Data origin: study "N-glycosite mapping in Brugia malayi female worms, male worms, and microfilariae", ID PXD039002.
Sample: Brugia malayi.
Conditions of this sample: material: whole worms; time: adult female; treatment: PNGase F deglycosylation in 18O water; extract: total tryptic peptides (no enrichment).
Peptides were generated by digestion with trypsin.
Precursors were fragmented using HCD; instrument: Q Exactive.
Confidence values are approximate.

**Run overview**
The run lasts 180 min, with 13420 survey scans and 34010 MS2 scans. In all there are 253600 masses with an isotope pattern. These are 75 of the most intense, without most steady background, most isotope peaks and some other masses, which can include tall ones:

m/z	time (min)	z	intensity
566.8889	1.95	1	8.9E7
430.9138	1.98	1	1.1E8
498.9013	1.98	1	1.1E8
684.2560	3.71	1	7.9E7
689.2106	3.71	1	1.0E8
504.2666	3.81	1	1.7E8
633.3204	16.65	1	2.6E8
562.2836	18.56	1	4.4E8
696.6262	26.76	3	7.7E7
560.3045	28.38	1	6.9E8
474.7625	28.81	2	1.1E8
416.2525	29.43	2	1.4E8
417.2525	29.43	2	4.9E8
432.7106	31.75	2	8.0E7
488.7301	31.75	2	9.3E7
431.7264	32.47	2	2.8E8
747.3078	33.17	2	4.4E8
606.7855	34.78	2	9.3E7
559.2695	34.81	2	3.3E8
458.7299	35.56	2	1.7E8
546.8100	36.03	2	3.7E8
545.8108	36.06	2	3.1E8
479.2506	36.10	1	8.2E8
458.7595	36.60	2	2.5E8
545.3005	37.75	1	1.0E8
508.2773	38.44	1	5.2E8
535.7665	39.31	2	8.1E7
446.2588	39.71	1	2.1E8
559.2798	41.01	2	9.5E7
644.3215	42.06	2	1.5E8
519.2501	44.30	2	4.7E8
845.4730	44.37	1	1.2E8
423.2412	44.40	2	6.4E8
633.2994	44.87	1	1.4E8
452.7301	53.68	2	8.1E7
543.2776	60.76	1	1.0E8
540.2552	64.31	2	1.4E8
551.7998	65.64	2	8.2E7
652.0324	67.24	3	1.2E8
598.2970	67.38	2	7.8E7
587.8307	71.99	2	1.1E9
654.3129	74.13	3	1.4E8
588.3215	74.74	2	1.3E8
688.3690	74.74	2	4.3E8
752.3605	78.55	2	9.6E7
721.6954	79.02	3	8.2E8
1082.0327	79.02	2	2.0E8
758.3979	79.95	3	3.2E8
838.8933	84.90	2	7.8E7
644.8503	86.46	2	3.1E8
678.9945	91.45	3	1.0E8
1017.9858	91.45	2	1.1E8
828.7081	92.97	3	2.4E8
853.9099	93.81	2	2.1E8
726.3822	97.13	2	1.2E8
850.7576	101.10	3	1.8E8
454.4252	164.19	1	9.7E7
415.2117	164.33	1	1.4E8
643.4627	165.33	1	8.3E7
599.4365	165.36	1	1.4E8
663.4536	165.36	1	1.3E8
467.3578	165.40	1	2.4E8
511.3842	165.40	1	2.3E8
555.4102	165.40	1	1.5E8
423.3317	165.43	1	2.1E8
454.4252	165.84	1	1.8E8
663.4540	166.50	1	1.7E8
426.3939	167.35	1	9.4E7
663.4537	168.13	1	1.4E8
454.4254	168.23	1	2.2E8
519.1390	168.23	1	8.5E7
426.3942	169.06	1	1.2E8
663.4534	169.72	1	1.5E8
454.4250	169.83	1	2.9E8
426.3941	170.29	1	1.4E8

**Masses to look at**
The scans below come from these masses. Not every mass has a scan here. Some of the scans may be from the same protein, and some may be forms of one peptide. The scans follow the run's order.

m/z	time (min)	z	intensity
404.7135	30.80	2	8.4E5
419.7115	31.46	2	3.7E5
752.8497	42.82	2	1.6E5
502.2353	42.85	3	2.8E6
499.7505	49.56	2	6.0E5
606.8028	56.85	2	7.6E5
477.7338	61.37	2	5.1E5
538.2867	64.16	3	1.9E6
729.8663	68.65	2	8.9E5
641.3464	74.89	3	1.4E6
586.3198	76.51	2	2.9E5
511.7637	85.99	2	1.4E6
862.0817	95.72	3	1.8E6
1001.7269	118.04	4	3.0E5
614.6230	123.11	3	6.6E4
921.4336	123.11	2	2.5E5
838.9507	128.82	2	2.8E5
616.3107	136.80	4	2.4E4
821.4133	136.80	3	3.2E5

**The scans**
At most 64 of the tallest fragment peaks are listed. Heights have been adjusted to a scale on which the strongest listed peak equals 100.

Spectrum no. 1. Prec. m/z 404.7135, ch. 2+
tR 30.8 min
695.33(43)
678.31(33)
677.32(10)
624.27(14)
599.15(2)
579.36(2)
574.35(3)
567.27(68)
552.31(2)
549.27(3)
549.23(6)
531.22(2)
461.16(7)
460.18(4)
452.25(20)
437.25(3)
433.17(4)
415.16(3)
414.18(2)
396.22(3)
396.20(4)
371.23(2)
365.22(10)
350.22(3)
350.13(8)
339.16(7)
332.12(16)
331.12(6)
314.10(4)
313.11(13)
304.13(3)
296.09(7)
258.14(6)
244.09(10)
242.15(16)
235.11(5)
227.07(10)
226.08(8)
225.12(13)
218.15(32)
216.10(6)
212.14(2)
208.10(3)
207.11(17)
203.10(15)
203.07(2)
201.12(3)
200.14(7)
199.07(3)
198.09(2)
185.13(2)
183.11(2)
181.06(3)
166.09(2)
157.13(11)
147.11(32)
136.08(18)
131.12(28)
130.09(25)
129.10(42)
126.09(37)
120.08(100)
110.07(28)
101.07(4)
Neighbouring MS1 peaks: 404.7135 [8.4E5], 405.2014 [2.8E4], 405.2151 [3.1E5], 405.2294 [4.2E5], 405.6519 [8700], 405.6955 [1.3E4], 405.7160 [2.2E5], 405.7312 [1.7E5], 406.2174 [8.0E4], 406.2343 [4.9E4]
Candidate: IQDSFAK
Reliability: 99%
Ion assignments: 101.07 immonium Q, 120.08 immonium F, 129.10 y1-H2O, 130.09 y1-NH3, 147.11 y1, 200.14 y2-H2O, 201.12 y2-NH3, 203.07 internal-DS, 207.11 internal-SF-CO, 216.10 internal-QD-CO, 218.15 y2, 225.12 b2-NH3, 235.11 internal-SF, 242.15 b2, 244.09 internal-QD, 313.11 internal-QDS-H2O, 331.12 internal-QDS, 332.12 internal-DSF-H2O, 339.16 b3-H2O, 350.13 internal-DSF, 365.22 y3, 396.20 prec-NH3++, 452.25 y4, 549.27 y5-H2O, 567.27 y5, 677.32 y6-H2O, 678.31 y6-NH3, 695.33 y6

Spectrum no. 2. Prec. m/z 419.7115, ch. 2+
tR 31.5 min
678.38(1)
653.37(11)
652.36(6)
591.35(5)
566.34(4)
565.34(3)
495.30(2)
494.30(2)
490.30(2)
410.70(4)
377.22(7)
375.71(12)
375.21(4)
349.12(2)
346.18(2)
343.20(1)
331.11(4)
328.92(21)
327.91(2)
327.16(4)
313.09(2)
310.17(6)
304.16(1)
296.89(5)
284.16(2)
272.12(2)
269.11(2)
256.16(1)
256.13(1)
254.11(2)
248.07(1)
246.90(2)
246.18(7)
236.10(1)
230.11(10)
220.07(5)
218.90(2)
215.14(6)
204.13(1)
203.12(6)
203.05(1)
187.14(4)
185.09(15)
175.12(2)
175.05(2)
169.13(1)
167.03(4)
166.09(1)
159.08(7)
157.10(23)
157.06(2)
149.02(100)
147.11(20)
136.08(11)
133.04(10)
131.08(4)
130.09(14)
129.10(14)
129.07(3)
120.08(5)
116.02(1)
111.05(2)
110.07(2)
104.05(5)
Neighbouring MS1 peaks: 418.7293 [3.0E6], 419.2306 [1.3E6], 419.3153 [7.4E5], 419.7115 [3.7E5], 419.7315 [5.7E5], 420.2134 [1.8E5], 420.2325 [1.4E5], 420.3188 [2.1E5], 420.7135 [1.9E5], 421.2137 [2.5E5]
Candidate: C[Carbamidomethyl]STIMVK
Reliability: 99%
Ion assignments: 104.05 immonium M, 129.10 y1-H2O, 130.09 y1-NH3, 133.04 a1, 147.11 y1, 220.07 a2, 246.18 y2, 248.07 b2, 331.11 b3-H2O, 346.18 internal-TIM, 349.12 b3, 377.22 y3, 410.70 prec-H2O++, 490.30 y4, 591.35 y5, 678.38 y6
Apparently also in the isolation window: SPSAALYK, charge 2, m/z 418.73; its peaks: 185.09 b2, 272.12 b3, 310.17 y2, 494.30 y4, 565.34 y5, 652.36 y6

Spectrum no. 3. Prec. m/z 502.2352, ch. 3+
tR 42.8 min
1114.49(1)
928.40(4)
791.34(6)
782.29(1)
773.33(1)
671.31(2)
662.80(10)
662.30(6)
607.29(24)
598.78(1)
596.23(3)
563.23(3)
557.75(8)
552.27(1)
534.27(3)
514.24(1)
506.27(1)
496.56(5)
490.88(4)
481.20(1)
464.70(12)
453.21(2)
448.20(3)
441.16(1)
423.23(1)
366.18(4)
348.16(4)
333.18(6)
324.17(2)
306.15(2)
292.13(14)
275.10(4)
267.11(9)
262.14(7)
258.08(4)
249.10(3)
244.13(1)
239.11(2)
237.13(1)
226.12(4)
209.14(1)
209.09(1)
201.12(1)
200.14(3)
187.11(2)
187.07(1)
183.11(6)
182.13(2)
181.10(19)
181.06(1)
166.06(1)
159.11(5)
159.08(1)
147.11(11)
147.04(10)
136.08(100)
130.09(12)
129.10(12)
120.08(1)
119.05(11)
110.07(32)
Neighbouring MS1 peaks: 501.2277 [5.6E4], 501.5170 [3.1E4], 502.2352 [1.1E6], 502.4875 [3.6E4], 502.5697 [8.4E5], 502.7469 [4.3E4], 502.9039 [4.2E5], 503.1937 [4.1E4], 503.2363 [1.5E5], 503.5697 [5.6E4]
Candidate: YQVSVHEVDDADK
Reliability: 99%
Ion assignments: 110.07 immonium H, 129.10 y1-H2O, 130.09 y1-NH3, 136.08 immonium Y, 147.11 y1, 159.08 internal-DA-CO, 159.11 internal-VS-CO, 187.07 internal-DA, 187.11 internal-VS, 209.14 internal-VH-CO, 237.13 internal-VH, 239.11 internal-HE-CO, 244.13 y2-H2O, 249.10 internal-HE-H2O, 262.14 y2, 267.11 internal-HE, 275.10 b2-NH3, 292.13 b2, 306.15 internal-SVH-H2O, 324.17 internal-SVH, 333.18 y3, 348.16 internal-VHE-H2O, 366.18 internal-VHE, 423.23 internal-VSVH, 448.20 y4, 453.21 internal-SVHE, 464.70 y8++, 481.20 internal-HEVD, 496.56 prec-NH3+++, 514.24 y9++, 557.75 y10++, 563.23 y5, 607.29 y11++, 662.30 y6, 662.80 y12-NH3++, 671.31 y12++, 773.33 y7-H2O, 791.34 y7, 928.40 y8, 1114.49 y10

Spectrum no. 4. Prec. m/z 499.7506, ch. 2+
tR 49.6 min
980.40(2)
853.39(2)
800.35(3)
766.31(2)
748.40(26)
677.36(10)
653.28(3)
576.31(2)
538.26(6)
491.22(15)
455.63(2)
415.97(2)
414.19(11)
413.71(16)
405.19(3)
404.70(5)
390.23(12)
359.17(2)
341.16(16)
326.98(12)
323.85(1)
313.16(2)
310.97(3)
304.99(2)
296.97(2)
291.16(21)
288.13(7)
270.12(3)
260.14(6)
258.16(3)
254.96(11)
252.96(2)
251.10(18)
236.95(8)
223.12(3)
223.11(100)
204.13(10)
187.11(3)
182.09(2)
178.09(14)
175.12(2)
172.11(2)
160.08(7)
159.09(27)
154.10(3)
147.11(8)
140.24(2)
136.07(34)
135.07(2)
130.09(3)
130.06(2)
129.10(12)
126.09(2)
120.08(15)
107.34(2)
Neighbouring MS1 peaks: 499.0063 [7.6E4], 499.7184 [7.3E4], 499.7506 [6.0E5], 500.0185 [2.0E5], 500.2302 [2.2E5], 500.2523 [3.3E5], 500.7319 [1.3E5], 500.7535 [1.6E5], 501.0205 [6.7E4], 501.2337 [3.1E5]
Candidate: SYATWVSGK
Reliability: 99%
Ion assignments: 129.10 y1-H2O, 130.09 y1-NH3, 136.07 immonium Y, 147.11 y1, 159.09 immonium W, 187.11 y2-NH3, 204.13 y2, 223.11 a2, 251.10 b2, 260.14 internal-TW-CO, 288.13 internal-TW, 291.16 y3, 341.16 internal-ATW-H2O, 359.17 internal-ATW, 390.23 y4, 576.31 y5, 677.36 y6, 748.40 y7

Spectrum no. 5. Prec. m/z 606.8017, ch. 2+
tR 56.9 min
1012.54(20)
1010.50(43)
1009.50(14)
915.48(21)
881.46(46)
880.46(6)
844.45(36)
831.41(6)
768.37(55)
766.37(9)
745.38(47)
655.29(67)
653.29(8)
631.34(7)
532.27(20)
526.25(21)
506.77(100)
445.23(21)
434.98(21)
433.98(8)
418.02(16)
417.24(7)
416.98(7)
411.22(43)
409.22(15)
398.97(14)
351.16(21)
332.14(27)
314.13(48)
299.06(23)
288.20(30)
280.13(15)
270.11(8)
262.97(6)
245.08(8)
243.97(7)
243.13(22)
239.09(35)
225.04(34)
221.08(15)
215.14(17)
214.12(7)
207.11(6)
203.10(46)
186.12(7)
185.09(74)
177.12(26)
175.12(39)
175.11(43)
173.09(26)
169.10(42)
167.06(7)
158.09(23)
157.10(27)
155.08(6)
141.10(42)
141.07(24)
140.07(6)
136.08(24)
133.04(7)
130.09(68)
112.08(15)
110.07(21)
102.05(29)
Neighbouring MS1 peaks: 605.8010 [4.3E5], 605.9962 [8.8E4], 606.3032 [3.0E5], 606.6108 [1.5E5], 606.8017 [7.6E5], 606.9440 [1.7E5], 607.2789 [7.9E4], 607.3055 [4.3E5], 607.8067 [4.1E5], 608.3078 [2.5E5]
Candidate: TTELIEDYAR at M+2
Reliability: 99%
Ion assignments: 102.05 immonium E, 136.08 immonium Y, 158.09 y1-NH3, 175.11 a2, 175.12 y1, 185.09 b2-H2O, 203.10 b2, 314.13 b3-H2O, 332.14 b3, 409.22 y3, 445.23 b4, 653.29 y5, 766.37 y6

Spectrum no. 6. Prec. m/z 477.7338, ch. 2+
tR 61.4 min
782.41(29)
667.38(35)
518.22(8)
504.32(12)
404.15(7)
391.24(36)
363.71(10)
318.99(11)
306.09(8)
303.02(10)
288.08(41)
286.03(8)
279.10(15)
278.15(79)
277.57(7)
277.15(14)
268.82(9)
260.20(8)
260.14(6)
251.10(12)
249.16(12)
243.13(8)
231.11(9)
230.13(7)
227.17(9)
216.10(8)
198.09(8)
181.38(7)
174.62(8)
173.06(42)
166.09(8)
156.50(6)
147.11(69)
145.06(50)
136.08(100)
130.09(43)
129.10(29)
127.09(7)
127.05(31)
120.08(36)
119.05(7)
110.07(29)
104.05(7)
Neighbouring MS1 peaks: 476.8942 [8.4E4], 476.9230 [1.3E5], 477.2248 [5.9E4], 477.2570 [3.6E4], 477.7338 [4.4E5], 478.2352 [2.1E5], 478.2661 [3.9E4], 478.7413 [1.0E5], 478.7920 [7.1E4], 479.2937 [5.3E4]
Candidate: DGDYLIMK
Reliability: 99%
Ion assignments: 104.05 immonium M, 129.10 y1-H2O, 130.09 y1-NH3, 136.08 immonium Y, 145.06 a2, 147.11 y1, 173.06 b2, 227.17 internal-LI, 249.16 internal-YL-CO, 251.10 internal-DY-CO, 260.14 y2-H2O, 277.15 internal-YL, 278.15 y2, 279.10 internal-DY, 288.08 b3, 391.24 y3, 504.32 y4, 667.38 y5, 782.41 y6

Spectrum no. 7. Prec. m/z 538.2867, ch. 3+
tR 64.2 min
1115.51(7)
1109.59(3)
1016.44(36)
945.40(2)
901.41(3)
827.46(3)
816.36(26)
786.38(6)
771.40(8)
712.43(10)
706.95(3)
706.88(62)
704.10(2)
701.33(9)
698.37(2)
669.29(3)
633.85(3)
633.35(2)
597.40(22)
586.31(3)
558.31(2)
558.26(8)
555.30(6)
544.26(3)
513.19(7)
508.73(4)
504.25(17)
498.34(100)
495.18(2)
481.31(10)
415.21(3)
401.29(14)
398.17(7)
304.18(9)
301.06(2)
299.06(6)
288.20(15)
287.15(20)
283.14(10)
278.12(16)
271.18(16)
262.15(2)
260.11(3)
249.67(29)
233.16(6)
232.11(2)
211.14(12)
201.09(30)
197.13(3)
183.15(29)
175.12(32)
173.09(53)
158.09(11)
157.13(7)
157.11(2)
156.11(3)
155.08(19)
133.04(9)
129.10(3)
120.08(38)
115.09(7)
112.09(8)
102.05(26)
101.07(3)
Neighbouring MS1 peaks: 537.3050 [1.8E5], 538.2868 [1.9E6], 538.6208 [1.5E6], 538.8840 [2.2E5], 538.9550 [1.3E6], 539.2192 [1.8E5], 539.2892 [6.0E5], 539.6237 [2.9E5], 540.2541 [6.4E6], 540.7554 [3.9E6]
Candidate: AEFRPGQDDVPILR
Reliability: 99%
Ion assignments: 101.07 immonium Q, 102.05 immonium E, 112.09 immonium R-NH3, 120.08 immonium F, 155.08 internal-PG, 157.11 y1-H2O, 158.09 y1-NH3, 173.09 a2, 175.12 y1, 183.15 internal-PI-CO, 197.13 internal-VP, 201.09 b2, 211.14 internal-PI, 249.67 y4++, 271.18 y2-NH3, 283.14 internal-PGQ, 288.20 y2, 304.18 internal-FR, 398.17 internal-PGQD, 401.29 y3, 481.31 y4-NH3, 498.34 y4, 504.25 b4, 508.73 b9++, 513.19 internal-PGQDD, 555.30 y10++, 558.26 b10++, 597.40 y5, 633.35 y11++, 633.85 y11++ M+1, 698.37 y12-NH3++, 706.88 y12++, 712.43 y6, 771.40 y13++, 786.38 b7, 827.46 y7, 901.41 b8, 1016.44 b9, 1109.59 y10, 1115.51 b10

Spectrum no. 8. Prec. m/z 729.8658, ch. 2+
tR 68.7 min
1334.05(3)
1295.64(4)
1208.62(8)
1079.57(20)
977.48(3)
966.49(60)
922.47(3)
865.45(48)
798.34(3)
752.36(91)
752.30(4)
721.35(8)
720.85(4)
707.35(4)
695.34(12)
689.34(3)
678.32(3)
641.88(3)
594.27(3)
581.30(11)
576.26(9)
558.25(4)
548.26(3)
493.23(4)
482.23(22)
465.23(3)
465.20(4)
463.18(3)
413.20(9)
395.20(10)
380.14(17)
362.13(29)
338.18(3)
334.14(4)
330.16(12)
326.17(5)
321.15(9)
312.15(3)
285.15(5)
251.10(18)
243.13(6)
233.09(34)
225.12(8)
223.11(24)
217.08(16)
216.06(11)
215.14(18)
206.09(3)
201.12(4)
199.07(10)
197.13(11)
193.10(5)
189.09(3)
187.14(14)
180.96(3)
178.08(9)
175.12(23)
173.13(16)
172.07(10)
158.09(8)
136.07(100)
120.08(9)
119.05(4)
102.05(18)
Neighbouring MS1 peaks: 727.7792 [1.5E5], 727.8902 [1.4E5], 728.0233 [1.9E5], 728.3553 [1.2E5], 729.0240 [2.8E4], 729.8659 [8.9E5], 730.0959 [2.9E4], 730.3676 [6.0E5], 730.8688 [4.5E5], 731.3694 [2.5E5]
Candidate: YSELTLGNVSGYR
Reliability: 99%
Ion assignments: 102.05 immonium E, 136.07 immonium Y, 158.09 y1-NH3, 172.07 internal-GN, 175.12 y1, 187.14 internal-LT-CO, 189.09 internal-SE-CO, 197.13 internal-LT-H2O, 199.07 internal-SE-H2O, 215.14 internal-LT, 217.08 internal-SE, 223.11 a2, 225.12 internal-EL-H2O, 233.09 b2-H2O, 243.13 internal-EL, 251.10 b2, 285.15 internal-LGN, 312.15 internal-SEL-H2O, 321.15 y2-NH3, 330.16 internal-SEL, 338.18 y2, 362.13 b3-H2O, 380.14 b3, 395.20 y3, 465.20 y4-NH3, 465.23 a4, 482.23 y4, 493.23 b4, 576.26 b5-H2O, 581.30 y5, 594.27 b5, 678.32 y6-NH3, 689.34 b6-H2O, 695.34 y6, 707.35 b6, 720.85 prec-H2O++, 721.35 prec-NH3++, 752.36 y7, 865.45 y8, 966.49 y9, 977.48 b9, 1079.57 y10, 1208.62 y11, 1295.64 y12

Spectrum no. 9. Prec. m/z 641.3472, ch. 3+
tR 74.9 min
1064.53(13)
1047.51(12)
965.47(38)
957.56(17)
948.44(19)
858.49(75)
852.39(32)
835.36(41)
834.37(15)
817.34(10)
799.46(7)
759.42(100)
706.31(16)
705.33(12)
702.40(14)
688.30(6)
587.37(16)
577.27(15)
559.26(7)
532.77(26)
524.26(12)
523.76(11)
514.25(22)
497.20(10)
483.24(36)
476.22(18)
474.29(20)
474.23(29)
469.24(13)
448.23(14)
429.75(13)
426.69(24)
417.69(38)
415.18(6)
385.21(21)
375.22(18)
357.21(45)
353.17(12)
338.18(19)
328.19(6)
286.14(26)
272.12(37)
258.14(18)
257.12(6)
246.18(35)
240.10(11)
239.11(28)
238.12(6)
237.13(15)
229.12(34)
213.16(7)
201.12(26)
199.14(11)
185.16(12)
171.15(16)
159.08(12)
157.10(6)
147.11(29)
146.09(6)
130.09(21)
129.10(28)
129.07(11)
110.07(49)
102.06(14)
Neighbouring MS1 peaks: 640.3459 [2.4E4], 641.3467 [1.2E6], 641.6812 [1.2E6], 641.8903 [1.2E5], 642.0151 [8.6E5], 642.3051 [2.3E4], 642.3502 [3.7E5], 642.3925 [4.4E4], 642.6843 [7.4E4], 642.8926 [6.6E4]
Candidate: QQVHTEELVVGDIVEVK
Reliability: 99%
Ion assignments: 102.06 immonium E, 110.07 immonium H, 129.10 y1-H2O, 130.09 y1-NH3, 147.11 y1, 157.10 internal-VG, 171.15 internal-VV-CO, 185.16 internal-LV-CO, 199.14 internal-VV, 201.12 internal-DI-CO, 213.16 internal-LV, 229.12 internal-DI, 237.13 internal-VH, 238.12 b4-H2O++, 239.11 b2-H2O, 240.10 b2-NH3, 246.18 y2, 257.12 b2, 272.12 internal-VGD, 286.14 internal-GDI, 328.19 internal-DIV, 338.18 b3-H2O, 353.17 b6-H2O++, 357.21 y3-H2O, 375.22 y3, 385.21 internal-VGDI, 417.69 b7-H2O++, 426.69 b7++, 429.75 y8++, 474.23 b8-H2O++, 474.29 y4, 476.22 b4-NH3, 483.24 b8++, 497.20 internal-HTEE, 523.76 b9-H2O++, 524.26 b9-NH3++, 532.77 b9++, 577.27 b5-NH3, 587.37 y5, 702.40 y6, 705.33 b6-H2O, 706.31 b6-NH3, 759.42 y7, 834.37 b7-H2O, 835.36 b7-NH3, 852.39 b7, 858.49 y8, 948.44 b8-NH3, 957.56 y9, 965.47 b8, 1047.51 b9-NH3, 1064.53 b9

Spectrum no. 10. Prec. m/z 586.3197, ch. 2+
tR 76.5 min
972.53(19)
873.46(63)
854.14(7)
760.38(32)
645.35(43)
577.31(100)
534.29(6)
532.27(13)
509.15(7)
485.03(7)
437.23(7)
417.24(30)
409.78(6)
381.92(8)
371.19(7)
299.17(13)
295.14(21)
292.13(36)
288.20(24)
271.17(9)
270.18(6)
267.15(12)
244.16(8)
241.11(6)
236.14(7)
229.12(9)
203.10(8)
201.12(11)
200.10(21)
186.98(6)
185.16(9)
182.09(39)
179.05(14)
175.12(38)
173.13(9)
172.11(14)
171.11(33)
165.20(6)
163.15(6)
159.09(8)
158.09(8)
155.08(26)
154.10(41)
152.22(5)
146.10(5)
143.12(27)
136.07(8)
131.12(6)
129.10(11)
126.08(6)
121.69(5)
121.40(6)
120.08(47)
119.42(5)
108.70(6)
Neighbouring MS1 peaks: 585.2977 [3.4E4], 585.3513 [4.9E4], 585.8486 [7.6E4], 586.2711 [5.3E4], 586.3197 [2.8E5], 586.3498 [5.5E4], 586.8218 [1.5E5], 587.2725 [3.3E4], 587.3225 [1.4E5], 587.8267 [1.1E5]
Candidate: QAVIDLDELR
Reliability: 99%
Ion assignments: 143.12 internal-AV-CO, 158.09 y1-NH3, 171.11 internal-AV, 172.11 a2, 175.12 y1, 182.09 b2-H2O, 200.10 b2, 201.12 internal-ID-CO, 229.12 internal-ID, 271.17 a3, 288.20 y2, 299.17 b3, 417.24 y3, 437.23 y7++, 532.27 y4, 577.31 prec-H2O++, 645.35 y5, 760.38 y6, 873.46 y7, 972.53 y8

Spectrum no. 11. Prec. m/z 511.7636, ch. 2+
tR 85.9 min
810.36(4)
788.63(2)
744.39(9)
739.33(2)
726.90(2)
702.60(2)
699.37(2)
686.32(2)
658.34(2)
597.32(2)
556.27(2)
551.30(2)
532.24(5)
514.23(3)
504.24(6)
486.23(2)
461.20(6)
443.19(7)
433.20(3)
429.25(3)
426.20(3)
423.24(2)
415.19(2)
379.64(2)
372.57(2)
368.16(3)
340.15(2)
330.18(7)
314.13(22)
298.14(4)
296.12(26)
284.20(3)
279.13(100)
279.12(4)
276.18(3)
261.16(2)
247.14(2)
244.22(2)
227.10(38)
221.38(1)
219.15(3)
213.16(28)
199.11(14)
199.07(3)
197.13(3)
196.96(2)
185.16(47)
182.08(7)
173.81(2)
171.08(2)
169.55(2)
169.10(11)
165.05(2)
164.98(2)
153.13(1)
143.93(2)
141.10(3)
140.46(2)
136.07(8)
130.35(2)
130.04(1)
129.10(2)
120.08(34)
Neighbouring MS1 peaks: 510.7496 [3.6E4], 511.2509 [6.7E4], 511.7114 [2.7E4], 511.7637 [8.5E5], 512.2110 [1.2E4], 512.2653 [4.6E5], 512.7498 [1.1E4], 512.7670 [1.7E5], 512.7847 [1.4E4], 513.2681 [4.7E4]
Candidate: LVAPESFPY
Reliability: 95%
Ion assignments: 120.08 immonium F, 136.07 immonium Y, 141.10 internal-AP-CO, 169.10 internal-AP, 182.08 y1, 185.16 a2, 199.11 internal-PE-CO, 213.16 b2, 227.10 internal-PE, 279.13 y2, 284.20 b3, 296.12 internal-PES-H2O, 298.14 internal-APE, 314.13 internal-PES, 426.20 y3, 461.20 internal-PESF, 597.32 b6, 739.33 y6, 744.39 b7, 810.36 y7

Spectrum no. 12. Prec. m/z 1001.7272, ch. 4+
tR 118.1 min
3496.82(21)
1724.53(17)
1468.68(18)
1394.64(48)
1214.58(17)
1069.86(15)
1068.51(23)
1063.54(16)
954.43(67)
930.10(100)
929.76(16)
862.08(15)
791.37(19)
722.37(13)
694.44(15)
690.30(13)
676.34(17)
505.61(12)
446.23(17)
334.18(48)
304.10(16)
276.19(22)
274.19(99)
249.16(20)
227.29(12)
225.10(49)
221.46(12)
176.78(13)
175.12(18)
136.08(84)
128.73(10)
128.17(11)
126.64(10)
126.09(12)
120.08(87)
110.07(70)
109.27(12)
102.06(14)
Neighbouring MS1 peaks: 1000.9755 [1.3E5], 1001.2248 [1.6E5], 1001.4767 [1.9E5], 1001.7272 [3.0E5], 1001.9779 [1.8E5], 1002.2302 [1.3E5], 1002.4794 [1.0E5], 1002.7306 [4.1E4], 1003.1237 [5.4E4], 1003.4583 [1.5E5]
Candidate: IYGILSHSEPLLESHLSSC[Carbamidomethyl]YGEENAFLYDVMGDVR at M+3
Reliability: 60%
Not ruled out: something unlisted 40%
Ion assignments: 102.06 immonium E, 110.07 immonium H, 120.08 immonium F, 136.08 immonium Y, 175.12 y1, 225.10 internal-SH, 249.16 a2, 274.19 y2, 304.10 internal-MGD, 334.18 b3, 446.23 y4, 676.34 y6, 791.37 y7, 929.76 b25+++, 930.10 b25+++ M+1, 954.43 y8, 1214.58 y10

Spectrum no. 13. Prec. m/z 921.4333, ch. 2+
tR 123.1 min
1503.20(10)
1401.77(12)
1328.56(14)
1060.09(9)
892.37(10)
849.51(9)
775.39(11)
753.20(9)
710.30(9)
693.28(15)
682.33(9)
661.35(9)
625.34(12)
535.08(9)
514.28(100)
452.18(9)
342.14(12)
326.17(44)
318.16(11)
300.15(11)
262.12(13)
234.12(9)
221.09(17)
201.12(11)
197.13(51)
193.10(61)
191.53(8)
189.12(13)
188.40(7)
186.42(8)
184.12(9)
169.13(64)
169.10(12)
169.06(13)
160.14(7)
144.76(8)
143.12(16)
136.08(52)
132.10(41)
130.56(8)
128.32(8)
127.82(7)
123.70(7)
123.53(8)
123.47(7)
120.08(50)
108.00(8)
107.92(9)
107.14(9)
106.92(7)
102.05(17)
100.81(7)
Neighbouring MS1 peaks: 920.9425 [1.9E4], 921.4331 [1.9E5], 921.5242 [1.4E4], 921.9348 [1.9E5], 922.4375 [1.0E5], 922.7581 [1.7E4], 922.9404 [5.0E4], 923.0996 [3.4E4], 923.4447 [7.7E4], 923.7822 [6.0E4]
Candidate: GYEFNVEEVNFPVEGL
Reliability: 99%
Ion assignments: 102.05 immonium E, 120.08 immonium F, 132.10 y1, 136.08 immonium Y, 169.13 internal-PV-CO, 189.12 y2, 193.10 a2, 197.13 internal-PV, 221.09 b2, 234.12 internal-FN-CO, 262.12 internal-FN, 300.15 y3-H2O, 318.16 y3, 326.17 internal-PVE, 514.28 y5, 661.35 y6, 693.28 b6-NH3, 775.39 y7, 1328.56 b11

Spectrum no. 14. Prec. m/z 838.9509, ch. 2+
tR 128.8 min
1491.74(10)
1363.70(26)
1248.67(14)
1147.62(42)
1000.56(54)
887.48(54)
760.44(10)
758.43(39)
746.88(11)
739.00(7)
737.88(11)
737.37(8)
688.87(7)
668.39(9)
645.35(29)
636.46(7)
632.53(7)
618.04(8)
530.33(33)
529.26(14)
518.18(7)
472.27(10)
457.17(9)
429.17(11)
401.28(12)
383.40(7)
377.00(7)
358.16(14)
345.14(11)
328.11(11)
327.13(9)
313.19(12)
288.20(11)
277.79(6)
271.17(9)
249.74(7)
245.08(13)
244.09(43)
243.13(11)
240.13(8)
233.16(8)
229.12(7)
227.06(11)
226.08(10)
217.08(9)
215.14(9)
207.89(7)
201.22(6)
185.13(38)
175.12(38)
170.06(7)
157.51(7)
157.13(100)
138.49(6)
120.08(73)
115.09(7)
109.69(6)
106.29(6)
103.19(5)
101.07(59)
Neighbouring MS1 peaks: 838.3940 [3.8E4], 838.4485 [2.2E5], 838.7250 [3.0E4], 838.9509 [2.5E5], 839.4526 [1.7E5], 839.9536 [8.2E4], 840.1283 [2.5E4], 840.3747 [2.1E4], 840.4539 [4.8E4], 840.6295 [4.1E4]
Candidate: AIQDTFLELDELLR at M+1
Reliability: 99%
Ion assignments: 101.07 immonium Q, 120.08 immonium F, 157.13 a2, 175.12 y1, 185.13 b2, 215.14 internal-LE-CO, 217.08 internal-DT, 227.06 internal-DE-H2O, 229.12 internal-LD, 243.13 internal-LE, 244.09 internal-QD, 245.08 internal-DE, 271.17 y2-NH3, 288.20 y2, 313.19 b3, 327.13 internal-QDT-H2O, 345.14 internal-QDT, 358.16 internal-ELD, 401.28 y3, 529.26 b5, 530.33 y4, 645.35 y5, 737.37 y12-H2O++, 737.88 y12-H2O++ M+1, 758.43 y6, 887.48 y7, 1000.56 y8, 1147.62 y9, 1248.67 y10, 1363.70 y11

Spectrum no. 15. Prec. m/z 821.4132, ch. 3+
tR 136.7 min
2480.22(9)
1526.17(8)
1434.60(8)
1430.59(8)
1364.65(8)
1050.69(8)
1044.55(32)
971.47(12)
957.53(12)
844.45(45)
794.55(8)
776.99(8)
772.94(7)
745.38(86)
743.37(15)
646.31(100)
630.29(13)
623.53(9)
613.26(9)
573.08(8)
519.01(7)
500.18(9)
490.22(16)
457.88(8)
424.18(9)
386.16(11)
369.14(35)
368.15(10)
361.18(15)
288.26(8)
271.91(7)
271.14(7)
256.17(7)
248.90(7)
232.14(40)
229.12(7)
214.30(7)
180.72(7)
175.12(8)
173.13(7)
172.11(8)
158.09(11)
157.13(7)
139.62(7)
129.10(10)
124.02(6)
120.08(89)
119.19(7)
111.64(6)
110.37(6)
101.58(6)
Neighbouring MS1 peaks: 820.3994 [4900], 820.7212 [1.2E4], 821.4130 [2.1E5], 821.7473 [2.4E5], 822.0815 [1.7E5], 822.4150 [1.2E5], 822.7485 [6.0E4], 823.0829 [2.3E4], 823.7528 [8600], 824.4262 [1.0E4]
Candidate: QAADMILLDDNFASIVVGVEEGR
Reliability: 99%
Ion assignments: 120.08 immonium F, 158.09 y1-NH3, 172.11 a2, 175.12 y1, 229.12 internal-LD, 232.14 y2, 256.17 internal-VVG, 271.14 b3, 361.18 y3, 368.15 b4-H2O, 369.14 b4-NH3, 386.16 b4, 490.22 y4, 500.18 b5-NH3, 613.26 b6-NH3, 630.29 b6, 646.31 y6, 743.37 b7, 745.38 y7, 844.45 y8, 957.53 y9, 1044.55 y10

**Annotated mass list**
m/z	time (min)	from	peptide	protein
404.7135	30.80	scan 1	IQDSFAK	Bm10813 (A0A8L7SLY9)
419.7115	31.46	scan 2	C[Carbamidomethyl]STIMVK	bma-eat-6
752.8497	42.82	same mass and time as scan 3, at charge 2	YQVSVHEVDDADK	bma-eat-6
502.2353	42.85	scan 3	YQVSVHEVDDADK	bma-eat-6
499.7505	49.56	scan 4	SYATWVSGK	Bm10813 (A0A8L7SLY9)
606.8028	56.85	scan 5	TTELIEDYAR at M+2	Bm10813 (A0A8L7SLY9)
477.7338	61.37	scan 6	DGDYLIMK	fab1
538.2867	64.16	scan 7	AEFRPGQDDVPILR	bma-eat-6
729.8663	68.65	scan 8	YSELTLGNVSGYR	bma-eat-6
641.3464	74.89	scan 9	QQVHTEELVVGDIVEVK	bma-eat-6
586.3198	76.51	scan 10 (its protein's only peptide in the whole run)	QAVIDLDELR	protein-serine/threonine phosphatase (A0A0K0JCW7) (rests on one peptide)
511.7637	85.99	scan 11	LVAPESFPY	Bm10813 (A0A8L7SLY9)
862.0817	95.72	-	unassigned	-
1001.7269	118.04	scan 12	IYGILSHSEPLLESHLSSC[Carbamidomethyl]YGEENAFLYDVMGDVR at M+3 (uncertain)	Bm10813 (A0A8L7SLY9), if the peptide is right
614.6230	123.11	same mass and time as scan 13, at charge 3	GYEFNVEEVNFPVEGL	bma-eat-6
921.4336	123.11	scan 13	GYEFNVEEVNFPVEGL	bma-eat-6
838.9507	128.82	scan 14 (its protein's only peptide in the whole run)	AIQDTFLELDELLR at M+1	protein-serine/threonine phosphatase (A0A0K0JCW7) (rests on one peptide)
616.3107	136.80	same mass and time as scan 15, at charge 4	QAADMILLDDNFASIVVGVEEGR	bma-eat-6
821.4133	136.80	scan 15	QAADMILLDDNFASIVVGVEEGR	bma-eat-6

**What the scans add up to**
- Scans 1, 4, 5 and 11: 4 peptides of Bm10813 (Bm1_45620, A0A8L7SLY9). These scans cover residues 30-38, 94-102, 276-282 and 286-295 of its 298 residues. Scan 12 may belong here too.
- Scans 2, 3, 7, 8, 9, 13 and 15: 7 peptides of Sodium/potassium-transporting ATPase subunit alpha (bma-eat-6, A0A0K0J331). These scans cover residues 167-183, 421-434, 449-461, 478-490, 507-513, 557-572 and 733-755 of its 1012 residues.
- Scans 10 and 14: 2 peptides of protein-serine/threonine phosphatase (Bm4034, A0A0K0JCW7). These scans cover residues 90-103 and 162-171 of its 578 residues.